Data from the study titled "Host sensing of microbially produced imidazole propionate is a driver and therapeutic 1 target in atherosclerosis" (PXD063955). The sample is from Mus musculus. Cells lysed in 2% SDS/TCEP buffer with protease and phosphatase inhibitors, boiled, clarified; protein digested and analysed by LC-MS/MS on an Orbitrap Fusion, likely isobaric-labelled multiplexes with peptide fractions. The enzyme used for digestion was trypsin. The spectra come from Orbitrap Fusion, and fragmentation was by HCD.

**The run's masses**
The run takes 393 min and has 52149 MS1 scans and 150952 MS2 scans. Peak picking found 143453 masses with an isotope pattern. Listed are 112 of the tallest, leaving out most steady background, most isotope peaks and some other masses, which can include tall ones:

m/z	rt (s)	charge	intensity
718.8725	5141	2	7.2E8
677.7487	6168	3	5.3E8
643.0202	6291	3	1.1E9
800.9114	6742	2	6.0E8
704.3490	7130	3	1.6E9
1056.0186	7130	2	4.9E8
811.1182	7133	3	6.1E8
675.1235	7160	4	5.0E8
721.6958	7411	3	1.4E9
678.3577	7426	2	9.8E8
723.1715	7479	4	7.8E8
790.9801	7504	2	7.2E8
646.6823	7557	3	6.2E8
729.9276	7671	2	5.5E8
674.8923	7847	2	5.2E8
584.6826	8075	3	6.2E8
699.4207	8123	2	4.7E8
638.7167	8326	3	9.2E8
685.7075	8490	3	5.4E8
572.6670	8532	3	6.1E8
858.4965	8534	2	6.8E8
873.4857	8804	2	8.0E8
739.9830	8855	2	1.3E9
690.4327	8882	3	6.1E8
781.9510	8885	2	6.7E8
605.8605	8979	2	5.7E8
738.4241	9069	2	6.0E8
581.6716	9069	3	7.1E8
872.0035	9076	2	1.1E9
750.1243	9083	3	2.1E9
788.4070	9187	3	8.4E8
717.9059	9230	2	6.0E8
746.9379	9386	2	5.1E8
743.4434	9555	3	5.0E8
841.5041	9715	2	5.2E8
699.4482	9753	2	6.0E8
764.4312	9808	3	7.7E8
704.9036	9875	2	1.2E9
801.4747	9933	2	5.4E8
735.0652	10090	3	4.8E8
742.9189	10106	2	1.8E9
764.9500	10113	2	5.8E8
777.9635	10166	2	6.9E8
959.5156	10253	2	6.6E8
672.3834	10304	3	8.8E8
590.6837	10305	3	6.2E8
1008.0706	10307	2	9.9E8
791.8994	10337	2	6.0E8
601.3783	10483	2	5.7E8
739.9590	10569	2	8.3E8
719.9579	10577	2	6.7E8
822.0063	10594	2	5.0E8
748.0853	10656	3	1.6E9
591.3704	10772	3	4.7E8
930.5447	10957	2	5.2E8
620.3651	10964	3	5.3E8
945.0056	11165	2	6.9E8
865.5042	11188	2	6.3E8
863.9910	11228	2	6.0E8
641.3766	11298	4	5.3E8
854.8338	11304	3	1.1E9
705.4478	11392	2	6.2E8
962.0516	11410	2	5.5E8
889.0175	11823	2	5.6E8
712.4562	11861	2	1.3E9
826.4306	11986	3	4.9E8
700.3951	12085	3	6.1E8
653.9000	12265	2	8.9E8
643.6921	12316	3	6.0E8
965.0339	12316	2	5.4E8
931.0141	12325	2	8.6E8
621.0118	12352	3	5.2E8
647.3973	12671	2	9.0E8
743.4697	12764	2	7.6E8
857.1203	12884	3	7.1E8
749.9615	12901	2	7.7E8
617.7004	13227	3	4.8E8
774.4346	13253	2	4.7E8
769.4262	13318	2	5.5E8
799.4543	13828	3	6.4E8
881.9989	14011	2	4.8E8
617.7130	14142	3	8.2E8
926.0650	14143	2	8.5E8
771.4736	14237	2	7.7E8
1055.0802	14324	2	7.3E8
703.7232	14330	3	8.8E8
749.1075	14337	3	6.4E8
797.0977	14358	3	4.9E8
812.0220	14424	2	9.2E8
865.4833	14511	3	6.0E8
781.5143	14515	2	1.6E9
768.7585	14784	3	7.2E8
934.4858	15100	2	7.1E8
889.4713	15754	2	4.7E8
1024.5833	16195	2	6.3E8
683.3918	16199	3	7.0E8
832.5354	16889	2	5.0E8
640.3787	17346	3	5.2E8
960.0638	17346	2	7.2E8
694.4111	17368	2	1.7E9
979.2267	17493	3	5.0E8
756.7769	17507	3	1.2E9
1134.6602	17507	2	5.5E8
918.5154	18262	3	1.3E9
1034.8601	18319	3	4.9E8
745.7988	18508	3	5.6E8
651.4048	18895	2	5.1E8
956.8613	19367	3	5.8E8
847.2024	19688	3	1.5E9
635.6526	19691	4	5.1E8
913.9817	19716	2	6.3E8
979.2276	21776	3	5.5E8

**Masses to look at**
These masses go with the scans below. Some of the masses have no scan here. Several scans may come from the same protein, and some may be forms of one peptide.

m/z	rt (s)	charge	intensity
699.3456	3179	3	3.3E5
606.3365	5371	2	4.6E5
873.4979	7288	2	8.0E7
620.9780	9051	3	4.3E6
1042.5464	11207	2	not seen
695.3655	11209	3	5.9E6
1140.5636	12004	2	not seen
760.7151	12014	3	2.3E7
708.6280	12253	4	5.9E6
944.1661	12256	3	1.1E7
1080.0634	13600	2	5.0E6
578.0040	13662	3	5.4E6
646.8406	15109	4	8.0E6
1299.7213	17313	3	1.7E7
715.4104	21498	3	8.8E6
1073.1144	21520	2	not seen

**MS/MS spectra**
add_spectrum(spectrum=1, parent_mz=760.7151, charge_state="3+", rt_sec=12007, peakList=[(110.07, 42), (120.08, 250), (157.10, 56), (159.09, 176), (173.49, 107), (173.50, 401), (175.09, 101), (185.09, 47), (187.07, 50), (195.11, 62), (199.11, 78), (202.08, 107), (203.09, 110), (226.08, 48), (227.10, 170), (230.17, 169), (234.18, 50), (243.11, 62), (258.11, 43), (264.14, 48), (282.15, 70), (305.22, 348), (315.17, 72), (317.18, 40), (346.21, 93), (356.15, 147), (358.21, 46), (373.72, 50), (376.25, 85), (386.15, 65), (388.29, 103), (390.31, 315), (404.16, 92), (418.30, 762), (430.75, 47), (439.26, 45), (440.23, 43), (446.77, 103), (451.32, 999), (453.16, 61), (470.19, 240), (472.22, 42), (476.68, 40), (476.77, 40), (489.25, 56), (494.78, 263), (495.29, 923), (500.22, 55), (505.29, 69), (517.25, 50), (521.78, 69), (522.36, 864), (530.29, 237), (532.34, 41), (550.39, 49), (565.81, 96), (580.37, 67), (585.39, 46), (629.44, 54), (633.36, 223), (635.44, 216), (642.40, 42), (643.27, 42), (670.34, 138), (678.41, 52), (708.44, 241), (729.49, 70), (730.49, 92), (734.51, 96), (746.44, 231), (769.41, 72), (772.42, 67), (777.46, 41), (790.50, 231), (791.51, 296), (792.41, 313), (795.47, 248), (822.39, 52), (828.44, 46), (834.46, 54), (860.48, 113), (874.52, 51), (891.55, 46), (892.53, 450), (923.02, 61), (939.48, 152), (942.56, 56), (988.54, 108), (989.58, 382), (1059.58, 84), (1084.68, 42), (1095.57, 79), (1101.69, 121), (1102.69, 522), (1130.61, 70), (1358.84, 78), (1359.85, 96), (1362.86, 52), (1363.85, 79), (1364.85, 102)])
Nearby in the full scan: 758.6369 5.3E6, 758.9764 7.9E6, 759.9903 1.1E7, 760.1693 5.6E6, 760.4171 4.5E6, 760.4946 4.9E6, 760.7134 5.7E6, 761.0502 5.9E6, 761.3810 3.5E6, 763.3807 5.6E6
First choice: MASNIFGTPEENPPSWAK(+304.21)
Confidence in the match: 99%
Other candidates: none
From: Jupiter microtubule associated homolog 1 (Jpt1, P97825)
Explained peaks: Imm-F (120.08), Imm-W (159.09), a2 (175.09), b2 (203.09), int PPS-H2O (264.14), int PPS (282.15), intact tag (305.22), int SNI (315.17), y3-NH3++ (346.21), int PEE (356.15), b4-H2O (386.15), b4 (404.16), y5++ (446.77), y1 (451.32), int PEEN (470.19), a5 (489.25), y6++ (495.29), b5-NH3 (500.22), b5 (517.25), y2 (522.36), y3 (708.44), y4-H2O (777.46), y4 (795.47), b8 (822.39), y5-H2O (874.52), y5 (892.53), y6 (989.58)

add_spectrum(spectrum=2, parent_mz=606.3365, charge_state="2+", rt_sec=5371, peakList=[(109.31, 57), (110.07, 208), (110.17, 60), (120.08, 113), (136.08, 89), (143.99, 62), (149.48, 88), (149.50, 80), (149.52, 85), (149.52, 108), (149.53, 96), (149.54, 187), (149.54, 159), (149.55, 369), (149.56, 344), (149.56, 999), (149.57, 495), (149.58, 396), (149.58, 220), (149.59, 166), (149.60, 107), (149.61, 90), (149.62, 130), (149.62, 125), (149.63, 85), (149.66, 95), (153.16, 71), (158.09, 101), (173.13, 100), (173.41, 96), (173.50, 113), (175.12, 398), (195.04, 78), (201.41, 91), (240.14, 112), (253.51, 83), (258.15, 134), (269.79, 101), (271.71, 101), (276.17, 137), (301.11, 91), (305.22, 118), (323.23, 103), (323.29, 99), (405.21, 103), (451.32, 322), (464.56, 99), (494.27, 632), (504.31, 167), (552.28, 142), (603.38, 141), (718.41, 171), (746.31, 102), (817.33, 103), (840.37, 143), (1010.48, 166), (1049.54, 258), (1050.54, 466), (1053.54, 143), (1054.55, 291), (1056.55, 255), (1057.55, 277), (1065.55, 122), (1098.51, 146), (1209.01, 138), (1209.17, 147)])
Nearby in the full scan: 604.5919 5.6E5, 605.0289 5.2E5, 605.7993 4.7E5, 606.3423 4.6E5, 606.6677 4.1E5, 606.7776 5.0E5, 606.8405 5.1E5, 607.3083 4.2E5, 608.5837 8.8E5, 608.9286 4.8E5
First choice: (+304.21)-GAAVDFTAR
Confidence in the match: 45%
Other candidates: none
From: Ankyrin-2 (Ank2, Q8C8R3), if the peptide is right
Explained peaks: Imm-F (120.08), y1-NH3 (158.09), y1 (175.12), intact tag (305.22), y4 (494.27), b3 (504.31), b4 (603.38), b5 (718.41)

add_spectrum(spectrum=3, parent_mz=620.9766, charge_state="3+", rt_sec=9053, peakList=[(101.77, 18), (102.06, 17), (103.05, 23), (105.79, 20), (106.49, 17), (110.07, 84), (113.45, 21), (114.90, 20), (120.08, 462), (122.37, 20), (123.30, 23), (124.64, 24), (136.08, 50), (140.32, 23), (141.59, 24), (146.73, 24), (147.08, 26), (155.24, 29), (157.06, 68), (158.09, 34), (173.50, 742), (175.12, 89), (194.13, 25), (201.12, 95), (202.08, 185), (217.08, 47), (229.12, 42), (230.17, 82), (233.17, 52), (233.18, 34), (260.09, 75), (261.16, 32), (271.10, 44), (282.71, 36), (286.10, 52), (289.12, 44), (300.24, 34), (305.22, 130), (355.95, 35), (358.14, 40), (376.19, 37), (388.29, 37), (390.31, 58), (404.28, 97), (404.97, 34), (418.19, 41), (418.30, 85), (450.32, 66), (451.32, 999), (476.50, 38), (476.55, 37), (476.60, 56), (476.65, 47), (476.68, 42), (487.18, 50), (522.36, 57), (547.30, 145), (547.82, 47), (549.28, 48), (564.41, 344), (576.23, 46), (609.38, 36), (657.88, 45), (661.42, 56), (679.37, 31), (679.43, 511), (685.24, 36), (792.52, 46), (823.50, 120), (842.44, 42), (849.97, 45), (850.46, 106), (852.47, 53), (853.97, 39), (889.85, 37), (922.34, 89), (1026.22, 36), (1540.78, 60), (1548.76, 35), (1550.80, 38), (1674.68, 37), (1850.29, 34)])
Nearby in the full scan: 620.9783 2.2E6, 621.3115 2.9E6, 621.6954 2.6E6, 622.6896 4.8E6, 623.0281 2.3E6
First choice: SNSSEASSGDFLDLK(+304.21)
Confidence in the match: 99%
Other candidates: none
From: Jupiter microtubule associated homolog 1 (Jpt1, P97825)
Explained peaks: Imm-E (102.06), Imm-F (120.08), int LD-CO (201.12), b2 (202.08), int SE (217.08), int LD (229.12), int FL-CO (233.17), int SGD (260.09), int FL (261.16), b3-H2O (271.10), y2++ (282.71), b3 (289.12), intact tag (305.22), b4-H2O (358.14), int DFL (376.19), y1 (451.32), b5-H2O (487.18), y2 (564.41), b6 (576.23), y3-H2O (661.42), y3 (679.43), y4 (792.52), b10 (922.34)

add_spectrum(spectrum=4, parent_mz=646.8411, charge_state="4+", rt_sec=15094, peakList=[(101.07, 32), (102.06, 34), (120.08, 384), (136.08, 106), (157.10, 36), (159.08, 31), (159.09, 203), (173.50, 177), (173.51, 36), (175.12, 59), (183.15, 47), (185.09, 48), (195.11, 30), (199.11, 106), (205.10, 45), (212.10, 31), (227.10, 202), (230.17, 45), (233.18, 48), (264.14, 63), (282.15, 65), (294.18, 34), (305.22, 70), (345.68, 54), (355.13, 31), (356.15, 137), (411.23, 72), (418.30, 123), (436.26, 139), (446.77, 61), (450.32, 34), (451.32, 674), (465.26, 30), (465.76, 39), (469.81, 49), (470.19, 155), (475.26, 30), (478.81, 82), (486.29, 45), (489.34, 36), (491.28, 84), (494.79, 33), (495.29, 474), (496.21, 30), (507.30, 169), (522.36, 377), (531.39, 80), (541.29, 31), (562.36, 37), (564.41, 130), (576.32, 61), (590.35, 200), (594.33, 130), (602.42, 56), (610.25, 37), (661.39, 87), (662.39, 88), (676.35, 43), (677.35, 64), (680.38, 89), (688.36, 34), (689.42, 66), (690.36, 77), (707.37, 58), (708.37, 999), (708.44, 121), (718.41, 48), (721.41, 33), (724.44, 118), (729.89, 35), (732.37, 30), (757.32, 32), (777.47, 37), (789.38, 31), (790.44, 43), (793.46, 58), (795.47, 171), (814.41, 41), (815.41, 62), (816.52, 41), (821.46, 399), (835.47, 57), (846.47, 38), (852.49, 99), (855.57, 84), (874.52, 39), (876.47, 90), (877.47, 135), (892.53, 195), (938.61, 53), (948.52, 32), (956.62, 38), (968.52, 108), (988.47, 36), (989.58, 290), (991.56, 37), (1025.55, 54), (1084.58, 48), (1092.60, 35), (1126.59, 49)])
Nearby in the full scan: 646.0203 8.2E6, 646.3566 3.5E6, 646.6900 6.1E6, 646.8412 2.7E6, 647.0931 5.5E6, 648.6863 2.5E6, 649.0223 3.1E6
Relative to scan 1, the neutral mass is about 304.21 Da heavier. Shared peaks include that scan's y1, y2, y3, y4, y5, y5++, y6 and y6++. Moved by the same mass: scan 1's b2 to 507.30, b4 to 708.37, b5 to 821.46, b8 to 1126.59.
First choice: (+304.21)-MASNIFGTPEENPPSWAK(+304.21)
Confidence in the match: 99%
Other candidates: none
From: Jupiter microtubule associated homolog 1 (Jpt1, P97825)
Explained peaks: Imm-E (102.06), Imm-F (120.08), int PS-CO (157.10), int AS (159.08), Imm-W (159.09), int PS (185.09), int PP (195.11), int TP (199.11), int FG (205.10), int NP (212.10), int PE (227.10), int PPS-H2O (264.14), int PPS (282.15), intact tag (305.22), int PEE (356.15), b1 (436.26), y5++ (446.77), y1 (451.32), int PEEN (470.19), y6-H2O++ (486.29), y6++ (495.29), b2 (507.30), y2 (522.36), b3-H2O (576.32), b3 (594.33), a4 (680.38), b4-H2O (690.36), b4 (708.37), y3 (708.44), y10++ (729.89), y4-H2O (777.47), a5 (793.46), y4 (795.47), b5 (821.46), y5-H2O (874.52), y5 (892.53), b6 (968.52), y6 (989.58), b7 (1025.55), b8 (1126.59)

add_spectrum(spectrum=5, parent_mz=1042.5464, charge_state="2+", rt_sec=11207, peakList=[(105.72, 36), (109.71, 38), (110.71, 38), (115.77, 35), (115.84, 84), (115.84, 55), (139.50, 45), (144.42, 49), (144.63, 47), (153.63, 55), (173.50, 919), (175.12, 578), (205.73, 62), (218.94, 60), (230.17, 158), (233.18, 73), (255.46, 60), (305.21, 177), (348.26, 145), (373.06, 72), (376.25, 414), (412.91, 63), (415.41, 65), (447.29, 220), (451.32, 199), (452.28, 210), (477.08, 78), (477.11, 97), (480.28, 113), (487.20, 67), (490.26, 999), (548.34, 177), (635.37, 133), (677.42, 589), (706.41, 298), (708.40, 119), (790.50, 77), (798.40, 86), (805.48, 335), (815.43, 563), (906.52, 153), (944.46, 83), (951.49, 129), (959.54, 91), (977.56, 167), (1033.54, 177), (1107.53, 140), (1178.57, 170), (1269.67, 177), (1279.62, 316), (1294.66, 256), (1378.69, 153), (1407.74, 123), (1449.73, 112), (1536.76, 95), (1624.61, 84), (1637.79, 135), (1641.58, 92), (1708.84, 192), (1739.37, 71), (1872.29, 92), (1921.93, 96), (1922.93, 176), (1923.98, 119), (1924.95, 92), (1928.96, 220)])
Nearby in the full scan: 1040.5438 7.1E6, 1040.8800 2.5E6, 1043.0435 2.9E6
First choice: (+304.21)-AATSAVTAYEPLDSLDR
Confidence in the match: 99%
Other candidates: none
From: RNA-binding protein 15 (Rbm15, Q0VBL3)
Explained peaks: y1 (175.12), intact tag (305.21), a1 (348.26), b1 (376.25), b2 (447.29), y4 (490.26), b3 (548.34), b4 (635.37), b5 (706.41), y7-NH3 (798.40), b6 (805.48), y7 (815.43), b7 (906.52), b8-H2O (959.54), b8 (977.56), p-H2O++ (1033.54), y9 (1107.53), y10 (1178.57), b10 (1269.67), y11 (1279.62), y12 (1378.69), y13 (1449.73), y14 (1536.76), y15 (1637.79), y16 (1708.84)

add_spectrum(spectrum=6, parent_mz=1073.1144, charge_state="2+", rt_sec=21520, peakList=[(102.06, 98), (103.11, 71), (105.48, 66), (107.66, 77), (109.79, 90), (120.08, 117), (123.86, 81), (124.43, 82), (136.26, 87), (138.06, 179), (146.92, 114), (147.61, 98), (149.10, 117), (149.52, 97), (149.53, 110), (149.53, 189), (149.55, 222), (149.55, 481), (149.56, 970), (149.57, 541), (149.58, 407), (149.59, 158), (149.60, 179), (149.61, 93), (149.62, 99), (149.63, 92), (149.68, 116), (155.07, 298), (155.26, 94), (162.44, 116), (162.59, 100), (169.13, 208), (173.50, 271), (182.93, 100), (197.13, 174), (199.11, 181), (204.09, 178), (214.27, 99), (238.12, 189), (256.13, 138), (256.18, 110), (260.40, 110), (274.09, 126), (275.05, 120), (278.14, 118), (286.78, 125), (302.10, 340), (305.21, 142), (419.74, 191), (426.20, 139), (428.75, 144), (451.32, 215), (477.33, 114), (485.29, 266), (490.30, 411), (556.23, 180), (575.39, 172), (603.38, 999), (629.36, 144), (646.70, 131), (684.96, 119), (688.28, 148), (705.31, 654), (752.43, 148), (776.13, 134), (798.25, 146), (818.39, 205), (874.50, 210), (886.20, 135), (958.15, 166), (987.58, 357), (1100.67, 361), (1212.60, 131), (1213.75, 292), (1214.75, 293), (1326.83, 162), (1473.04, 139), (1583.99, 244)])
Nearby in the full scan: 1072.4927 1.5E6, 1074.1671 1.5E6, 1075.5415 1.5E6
First choice: (+304.21)-GQIPSSLLLLLPTGSTEN via the M+1 peak
Confidence in the match: 90%
Other candidates: none
From: Ataxin 2 (Atxn2, F6U2C2)
Explained peaks: Imm-E (102.06), int PTG-H2O (238.12), int PTG (256.13), intact tag (305.21), b2 (490.30), a3 (575.39), b3 (603.38), y7-NH3 (688.28), y7 (705.31), y8 (818.39), b6 (874.50), b7 (987.58), b8 (1100.67), b9 (1213.75), b10 (1326.83)

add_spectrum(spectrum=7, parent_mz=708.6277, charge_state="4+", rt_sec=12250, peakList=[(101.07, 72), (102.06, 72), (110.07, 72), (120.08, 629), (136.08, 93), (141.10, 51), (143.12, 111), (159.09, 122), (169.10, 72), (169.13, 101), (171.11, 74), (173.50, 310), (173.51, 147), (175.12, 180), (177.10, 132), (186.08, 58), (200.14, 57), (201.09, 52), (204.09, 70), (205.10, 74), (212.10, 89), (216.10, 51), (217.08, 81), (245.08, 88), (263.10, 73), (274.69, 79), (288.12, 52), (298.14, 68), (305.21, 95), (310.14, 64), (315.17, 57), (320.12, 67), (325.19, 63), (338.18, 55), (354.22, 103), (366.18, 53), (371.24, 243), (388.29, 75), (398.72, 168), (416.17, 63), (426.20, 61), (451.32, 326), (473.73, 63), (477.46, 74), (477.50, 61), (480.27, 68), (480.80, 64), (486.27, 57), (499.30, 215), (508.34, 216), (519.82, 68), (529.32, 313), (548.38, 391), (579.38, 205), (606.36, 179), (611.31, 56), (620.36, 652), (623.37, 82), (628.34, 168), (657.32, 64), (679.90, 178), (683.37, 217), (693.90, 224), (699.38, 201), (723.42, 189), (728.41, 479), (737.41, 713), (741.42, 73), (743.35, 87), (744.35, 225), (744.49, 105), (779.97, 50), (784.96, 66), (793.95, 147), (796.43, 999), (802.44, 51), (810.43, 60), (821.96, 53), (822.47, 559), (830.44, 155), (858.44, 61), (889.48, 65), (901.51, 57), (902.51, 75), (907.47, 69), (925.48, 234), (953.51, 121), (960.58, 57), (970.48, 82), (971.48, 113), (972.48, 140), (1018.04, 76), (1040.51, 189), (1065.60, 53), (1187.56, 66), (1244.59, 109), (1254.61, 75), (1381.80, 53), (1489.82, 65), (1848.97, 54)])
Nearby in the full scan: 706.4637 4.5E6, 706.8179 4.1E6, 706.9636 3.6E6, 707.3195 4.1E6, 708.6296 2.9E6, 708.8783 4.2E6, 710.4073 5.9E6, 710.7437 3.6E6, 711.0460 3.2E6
First choice: (+304.21)-VLRPPGGGSNFSLGFDEPAEQPVR via the M+1 peak
Confidence in the match: 99%
Other candidates: none
From: Jupiter microtubule associated homolog 1 (Jpt1, P97825)
Explained peaks: Imm-Q (101.07), Imm-E (102.06), Imm-F (120.08), int PA-CO (141.10), int LG-CO (143.12), int PA (169.10), int LG (171.11), y1 (175.12), int GF-CO (177.10), int AE (201.09), int GF (205.10), int PGG (212.10), int DE-CO (217.08), int DE (245.08), int FD (263.10), int EPA (298.14), intact tag (305.21), int GFD (320.12), int QPV (325.19), y3-NH3 (354.22), int PPGGG (366.18), y3 (371.24), y7++ (398.72), int PAEQ (426.20), y4 (499.30), b8++ (519.82), b10++ (620.36), y5 (628.34), b11++ (693.90), y6 (699.38), b12-H2O++ (728.41), b12++ (737.41), b13-H2O++ (784.96), b13++ (793.95), y7 (796.43), b14++ (822.47), y8-H2O (907.47), y8 (925.48), b16++ (953.51), b17++ (1018.04), y9 (1040.51), y11 (1244.59)

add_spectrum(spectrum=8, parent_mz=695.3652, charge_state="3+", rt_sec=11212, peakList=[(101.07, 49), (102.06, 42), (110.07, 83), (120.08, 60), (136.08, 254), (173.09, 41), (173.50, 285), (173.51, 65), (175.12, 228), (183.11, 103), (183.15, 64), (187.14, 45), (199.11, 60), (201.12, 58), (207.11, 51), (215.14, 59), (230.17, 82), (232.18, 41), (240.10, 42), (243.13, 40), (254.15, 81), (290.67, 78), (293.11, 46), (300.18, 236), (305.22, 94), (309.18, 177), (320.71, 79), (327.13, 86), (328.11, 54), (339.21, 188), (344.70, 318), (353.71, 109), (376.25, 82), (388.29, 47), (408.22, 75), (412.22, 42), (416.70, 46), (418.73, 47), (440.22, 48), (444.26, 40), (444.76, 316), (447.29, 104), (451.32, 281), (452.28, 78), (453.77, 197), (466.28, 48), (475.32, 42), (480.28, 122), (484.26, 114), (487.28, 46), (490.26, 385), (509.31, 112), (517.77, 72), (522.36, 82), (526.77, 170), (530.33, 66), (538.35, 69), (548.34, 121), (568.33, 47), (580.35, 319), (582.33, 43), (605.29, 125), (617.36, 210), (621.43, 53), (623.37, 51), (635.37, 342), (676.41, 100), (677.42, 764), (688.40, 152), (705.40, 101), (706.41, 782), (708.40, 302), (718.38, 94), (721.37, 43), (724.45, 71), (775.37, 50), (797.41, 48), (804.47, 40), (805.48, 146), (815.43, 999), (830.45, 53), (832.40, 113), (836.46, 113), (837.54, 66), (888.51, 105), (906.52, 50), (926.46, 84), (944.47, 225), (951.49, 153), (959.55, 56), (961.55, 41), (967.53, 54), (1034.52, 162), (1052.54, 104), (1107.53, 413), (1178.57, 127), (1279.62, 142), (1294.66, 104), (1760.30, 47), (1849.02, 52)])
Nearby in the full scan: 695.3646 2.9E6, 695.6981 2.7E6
Same neutral mass as scan 5, in a different charge state and at about the same time. The peaks in common include that scan's b6, b7, y1, y4, y7, y9, y10 and y11.
First choice: (+304.21)-AATSAVTAYEPLDSLDR
Confidence in the match: 99%
Other candidates: none
From: RNA-binding protein 15 (Rbm15, Q0VBL3)
Explained peaks: Imm-E (102.06), Imm-Y (136.08), int AT (173.09), y1 (175.12), int VT-H2O (183.11), int VT (201.12), int YE (293.11), intact tag (305.22), b1 (376.25), y7++ (408.22), b2 (447.29), y4 (490.26), b3-H2O (530.33), b3 (548.34), y5 (605.29), b4-H2O (617.36), b4 (635.37), b5-H2O (688.40), b5 (706.41), y6 (718.38), y7-H2O (797.41), b6 (805.48), y7 (815.43), b7-H2O (888.51), b7 (906.52), y8-H2O (926.46), y8 (944.47), b8-H2O (959.55), y9 (1107.53), y10 (1178.57), y11 (1279.62)
Likely interfering peptide: (+304.21)-FGAQQDTIEIPEK(+304.21), charge 3, m/z 695.39; its peaks: y1 (451.32), b2 (509.31), b3 (580.35), y3 (677.42), b4 (708.40), b5 (836.46), b6 (951.49), b7 (1052.54), b9 (1294.66)

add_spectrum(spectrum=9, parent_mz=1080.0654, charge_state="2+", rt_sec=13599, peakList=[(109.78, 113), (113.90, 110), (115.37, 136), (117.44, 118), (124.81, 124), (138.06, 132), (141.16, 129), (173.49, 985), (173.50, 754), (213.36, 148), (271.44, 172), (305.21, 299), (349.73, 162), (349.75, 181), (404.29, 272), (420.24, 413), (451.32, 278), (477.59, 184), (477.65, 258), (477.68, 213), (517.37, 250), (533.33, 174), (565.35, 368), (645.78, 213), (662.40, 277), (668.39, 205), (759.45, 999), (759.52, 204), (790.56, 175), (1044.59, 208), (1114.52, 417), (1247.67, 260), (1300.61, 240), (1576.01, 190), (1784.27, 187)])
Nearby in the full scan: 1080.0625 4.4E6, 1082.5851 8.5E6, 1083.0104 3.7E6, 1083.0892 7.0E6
First choice: (+304.21)-DLYTDSDWVPPPPPVR via the M+1 peak
Confidence in the match: 90%
Other candidates: none
From: RNA-binding protein 15 (Rbm15, Q0VBL3)
Explained peaks: intact tag (305.21), b1 (420.24), b2 (533.33), y5 (565.35), y6 (662.40), a3 (668.39), y7 (759.45), y9 (1044.59), b7 (1114.52), b8 (1300.61)

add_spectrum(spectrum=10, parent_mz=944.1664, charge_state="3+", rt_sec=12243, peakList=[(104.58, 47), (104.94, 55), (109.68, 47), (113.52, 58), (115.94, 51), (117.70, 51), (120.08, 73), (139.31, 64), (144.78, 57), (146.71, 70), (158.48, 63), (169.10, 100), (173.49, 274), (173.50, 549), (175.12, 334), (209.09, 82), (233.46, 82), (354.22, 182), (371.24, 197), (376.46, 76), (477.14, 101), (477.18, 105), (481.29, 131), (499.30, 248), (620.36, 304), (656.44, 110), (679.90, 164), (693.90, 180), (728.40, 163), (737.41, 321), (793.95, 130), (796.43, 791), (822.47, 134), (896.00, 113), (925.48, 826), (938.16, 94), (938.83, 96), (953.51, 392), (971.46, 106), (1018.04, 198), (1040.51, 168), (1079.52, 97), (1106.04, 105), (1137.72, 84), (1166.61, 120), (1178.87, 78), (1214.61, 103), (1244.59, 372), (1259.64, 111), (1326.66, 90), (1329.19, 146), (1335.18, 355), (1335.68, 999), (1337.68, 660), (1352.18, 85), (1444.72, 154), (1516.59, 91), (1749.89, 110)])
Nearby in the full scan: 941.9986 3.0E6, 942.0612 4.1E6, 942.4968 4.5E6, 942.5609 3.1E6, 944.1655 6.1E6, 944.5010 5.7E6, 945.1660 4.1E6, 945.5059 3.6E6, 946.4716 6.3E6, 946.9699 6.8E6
First choice: (+304.21)-VLRPPGGGSNFSLGFDEPAEQPVR
Confidence in the match: 99%
Other candidates: none
From: Jupiter microtubule associated homolog 1 (Jpt1, P97825)
Explained peaks: Imm-F (120.08), int PA (169.10), y1 (175.12), y3-NH3 (354.22), y3 (371.24), y4-H2O (481.29), y4 (499.30), b10++ (620.36), b3-NH3 (656.44), b11++ (693.90), b12-H2O++ (728.40), b12++ (737.41), b13++ (793.95), y7 (796.43), b14++ (822.47), b15++ (896.00), y8 (925.48), p-H2O+++ (938.16), b16++ (953.51), b17++ (1018.04), y9 (1040.51), y21++ (1079.52), b20++ (1166.61), y11 (1244.59), y13 (1444.72)

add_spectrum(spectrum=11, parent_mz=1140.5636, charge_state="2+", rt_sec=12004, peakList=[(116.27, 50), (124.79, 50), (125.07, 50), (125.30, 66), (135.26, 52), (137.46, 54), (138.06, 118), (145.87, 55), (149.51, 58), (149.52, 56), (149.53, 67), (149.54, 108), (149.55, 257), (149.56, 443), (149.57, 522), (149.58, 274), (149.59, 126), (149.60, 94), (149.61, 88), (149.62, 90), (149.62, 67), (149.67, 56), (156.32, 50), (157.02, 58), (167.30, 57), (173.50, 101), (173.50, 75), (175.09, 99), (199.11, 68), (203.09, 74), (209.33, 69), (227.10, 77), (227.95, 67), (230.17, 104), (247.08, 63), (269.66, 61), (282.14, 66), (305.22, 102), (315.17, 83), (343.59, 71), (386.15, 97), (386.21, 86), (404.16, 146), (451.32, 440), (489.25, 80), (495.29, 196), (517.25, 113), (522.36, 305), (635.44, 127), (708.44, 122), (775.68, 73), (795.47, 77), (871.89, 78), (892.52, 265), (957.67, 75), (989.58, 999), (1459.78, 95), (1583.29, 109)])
The same neutral mass as scan 1, at another charge and at about the same time. Shared peaks include scan 1's b4, b5, y1, y2, y3, y4, y5 and y6.
First choice: MASNIFGTPEENPPSWAK(+304.21)
Confidence in the match: 99%
Other candidates: none
From: Jupiter microtubule associated homolog 1 (Jpt1, P97825)
Explained peaks: a2 (175.09), b2 (203.09), int PPS (282.14), intact tag (305.22), int SNI (315.17), b4-H2O (386.15), int ASNI (386.21), b4 (404.16), y1 (451.32), a5 (489.25), b5 (517.25), y2 (522.36), y3 (708.44), y4 (795.47), y5 (892.52), y6 (989.58)

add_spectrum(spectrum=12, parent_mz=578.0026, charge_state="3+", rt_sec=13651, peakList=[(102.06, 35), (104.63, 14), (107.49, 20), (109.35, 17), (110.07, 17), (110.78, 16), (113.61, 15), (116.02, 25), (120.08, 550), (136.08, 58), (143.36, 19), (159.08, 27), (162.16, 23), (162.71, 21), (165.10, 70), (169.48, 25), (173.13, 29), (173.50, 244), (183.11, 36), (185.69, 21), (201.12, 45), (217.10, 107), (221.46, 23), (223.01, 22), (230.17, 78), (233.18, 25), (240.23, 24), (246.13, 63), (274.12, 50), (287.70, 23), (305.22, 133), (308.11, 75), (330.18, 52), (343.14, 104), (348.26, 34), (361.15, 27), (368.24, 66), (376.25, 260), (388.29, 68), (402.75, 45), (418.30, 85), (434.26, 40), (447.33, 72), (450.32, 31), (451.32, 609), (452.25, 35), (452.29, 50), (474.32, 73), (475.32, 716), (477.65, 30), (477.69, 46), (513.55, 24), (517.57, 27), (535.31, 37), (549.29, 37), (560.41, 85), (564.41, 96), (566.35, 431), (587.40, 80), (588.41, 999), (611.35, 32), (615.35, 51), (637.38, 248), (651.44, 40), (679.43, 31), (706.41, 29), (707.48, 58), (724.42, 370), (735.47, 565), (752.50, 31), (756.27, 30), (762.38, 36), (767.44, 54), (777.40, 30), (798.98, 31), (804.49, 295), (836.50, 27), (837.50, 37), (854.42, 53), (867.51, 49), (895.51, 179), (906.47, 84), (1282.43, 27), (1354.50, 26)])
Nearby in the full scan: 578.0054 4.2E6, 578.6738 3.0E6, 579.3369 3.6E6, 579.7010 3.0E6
First choice: (+304.21)-AVIFC(+57.02)LSADK(+304.21)
Confidence in the match: 99%
Other candidates: none
From: Destrin (Dstn, Q9R0P5)
Explained peaks: Imm-F (120.08), int SA (159.08), int LS-CO (173.13), int LS-H2O (183.11), int LS (201.12), int C(+57.02)L-CO (246.13), int C(+57.02)L (274.12), intact tag (305.22), int FC(+57.02) (308.11), int C(+57.02)LS-H2O (343.14), a1 (348.26), int C(+57.02)LS (361.15), b1 (376.25), a2 (447.33), y1 (451.32), b2 (475.32), a3 (560.41), y2 (566.35), b3 (588.41), y3 (637.38), y4-H2O (706.41), a4 (707.48), y4 (724.42), b4 (735.47), y5 (837.50), a5 (867.51), b5 (895.51)

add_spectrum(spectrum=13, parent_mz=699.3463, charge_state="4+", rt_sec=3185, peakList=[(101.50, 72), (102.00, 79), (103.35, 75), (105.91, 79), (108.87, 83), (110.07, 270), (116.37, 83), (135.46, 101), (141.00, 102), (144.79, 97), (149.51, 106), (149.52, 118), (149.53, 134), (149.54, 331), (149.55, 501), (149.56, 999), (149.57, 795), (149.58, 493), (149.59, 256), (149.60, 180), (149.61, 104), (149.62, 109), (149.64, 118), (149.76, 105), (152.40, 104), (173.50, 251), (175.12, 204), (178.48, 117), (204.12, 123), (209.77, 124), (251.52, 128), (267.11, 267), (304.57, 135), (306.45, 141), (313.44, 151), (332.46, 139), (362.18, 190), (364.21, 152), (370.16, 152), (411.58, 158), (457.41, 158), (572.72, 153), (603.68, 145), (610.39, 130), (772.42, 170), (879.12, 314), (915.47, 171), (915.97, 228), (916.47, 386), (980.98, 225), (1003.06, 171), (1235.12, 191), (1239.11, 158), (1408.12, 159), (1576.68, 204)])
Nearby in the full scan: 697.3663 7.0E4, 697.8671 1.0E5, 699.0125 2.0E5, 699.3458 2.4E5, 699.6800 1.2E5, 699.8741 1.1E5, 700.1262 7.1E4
First choice: unassigned

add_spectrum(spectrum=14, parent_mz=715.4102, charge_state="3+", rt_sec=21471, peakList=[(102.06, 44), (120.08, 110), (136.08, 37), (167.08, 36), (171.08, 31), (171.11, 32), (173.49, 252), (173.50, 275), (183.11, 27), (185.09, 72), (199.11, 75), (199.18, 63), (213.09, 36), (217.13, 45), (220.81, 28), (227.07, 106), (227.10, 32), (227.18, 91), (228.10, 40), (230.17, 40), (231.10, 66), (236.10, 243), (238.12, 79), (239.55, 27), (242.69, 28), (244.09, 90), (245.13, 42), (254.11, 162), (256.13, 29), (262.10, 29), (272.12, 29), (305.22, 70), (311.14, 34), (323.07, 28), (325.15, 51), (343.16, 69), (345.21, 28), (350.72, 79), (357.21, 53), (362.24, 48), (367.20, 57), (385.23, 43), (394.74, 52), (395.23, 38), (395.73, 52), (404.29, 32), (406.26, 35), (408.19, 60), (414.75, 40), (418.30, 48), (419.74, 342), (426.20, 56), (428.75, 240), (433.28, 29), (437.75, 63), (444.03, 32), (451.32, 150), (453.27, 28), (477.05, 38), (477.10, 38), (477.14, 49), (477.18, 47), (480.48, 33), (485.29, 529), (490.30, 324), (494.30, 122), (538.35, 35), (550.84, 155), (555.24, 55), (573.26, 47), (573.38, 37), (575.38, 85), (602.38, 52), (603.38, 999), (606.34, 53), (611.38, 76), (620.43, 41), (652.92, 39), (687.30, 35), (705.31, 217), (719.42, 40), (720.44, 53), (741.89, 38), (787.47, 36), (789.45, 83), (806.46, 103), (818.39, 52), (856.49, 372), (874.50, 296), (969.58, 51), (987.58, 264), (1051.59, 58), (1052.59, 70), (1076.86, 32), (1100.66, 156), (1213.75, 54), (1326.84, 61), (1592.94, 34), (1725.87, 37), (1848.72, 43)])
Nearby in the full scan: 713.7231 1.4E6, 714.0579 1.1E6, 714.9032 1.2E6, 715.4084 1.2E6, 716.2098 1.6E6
First choice: (+304.21)-GQIPSSLLLLLPTGSTEN
Confidence in the match: 99%
Other candidates: none
From: Ataxin 2 (Atxn2, F6U2C2)
Explained peaks: Imm-E (102.06), int PTG-H2O (238.12), y2-H2O (244.09), int PSS-H2O (254.11), int PTG (256.13), y2 (262.10), int PSS (272.12), intact tag (305.22), int PTGS (343.16), b1 (362.24), b2 (490.30), int PTGSTE (573.26), a3 (575.38), b3 (603.38), int PSSLLL (611.38), y7-H2O (687.30), y7 (705.31), b5 (787.47), y8 (818.39), b6-H2O (856.49), b6 (874.50), b7-H2O (969.58), b7 (987.58), b8 (1100.66), b9 (1213.75), b10 (1326.84)

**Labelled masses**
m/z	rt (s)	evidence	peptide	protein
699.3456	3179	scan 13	unknown	-
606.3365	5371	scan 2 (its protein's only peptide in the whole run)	(+304.21)-GAAVDFTAR (only a guess)	Ank2, if the peptide is right (rests on one peptide)
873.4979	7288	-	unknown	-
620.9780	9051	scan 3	SNSSEASSGDFLDLK(+304.21)	Jpt1
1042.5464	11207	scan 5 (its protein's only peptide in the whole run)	(+304.21)-AATSAVTAYEPLDSLDR	Rbm15 (rests on one peptide)
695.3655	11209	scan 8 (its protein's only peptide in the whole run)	(+304.21)-AATSAVTAYEPLDSLDR	Rbm15 (rests on one peptide)
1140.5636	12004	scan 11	MASNIFGTPEENPPSWAK(+304.21)	Jpt1
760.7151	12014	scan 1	MASNIFGTPEENPPSWAK(+304.21)	Jpt1
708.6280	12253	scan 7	(+304.21)-VLRPPGGGSNFSLGFDEPAEQPVR via the M+1 peak	Jpt1
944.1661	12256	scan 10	(+304.21)-VLRPPGGGSNFSLGFDEPAEQPVR	Jpt1
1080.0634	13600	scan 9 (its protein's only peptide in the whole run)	(+304.21)-DLYTDSDWVPPPPPVR via the M+1 peak	Rbm15 (rests on one peptide)
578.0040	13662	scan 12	(+304.21)-AVIFC(+57.02)LSADK(+304.21)	Dstn
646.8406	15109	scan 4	(+304.21)-MASNIFGTPEENPPSWAK(+304.21)	Jpt1
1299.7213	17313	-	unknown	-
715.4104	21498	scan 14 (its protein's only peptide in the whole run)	(+304.21)-GQIPSSLLLLLPTGSTEN	Atxn2 (rests on one peptide)
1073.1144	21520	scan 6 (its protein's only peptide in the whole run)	(+304.21)-GQIPSSLLLLLPTGSTEN via the M+1 peak	Atxn2 (rests on one peptide)

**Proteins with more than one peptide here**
- Scans 1, 3, 4, 7, 10 and 11: 3 peptides of Jupiter microtubule associated homolog 1 (Jpt1, P97825). These scans cover residues 20-43, 47-64 and 85-99 of its 154 residues.
- Scans 5, 8 and 9: 2 peptides of RNA-binding protein 15 (Rbm15, Q0VBL3). These scans cover residues 578-593 and 599-615 of its 962 residues.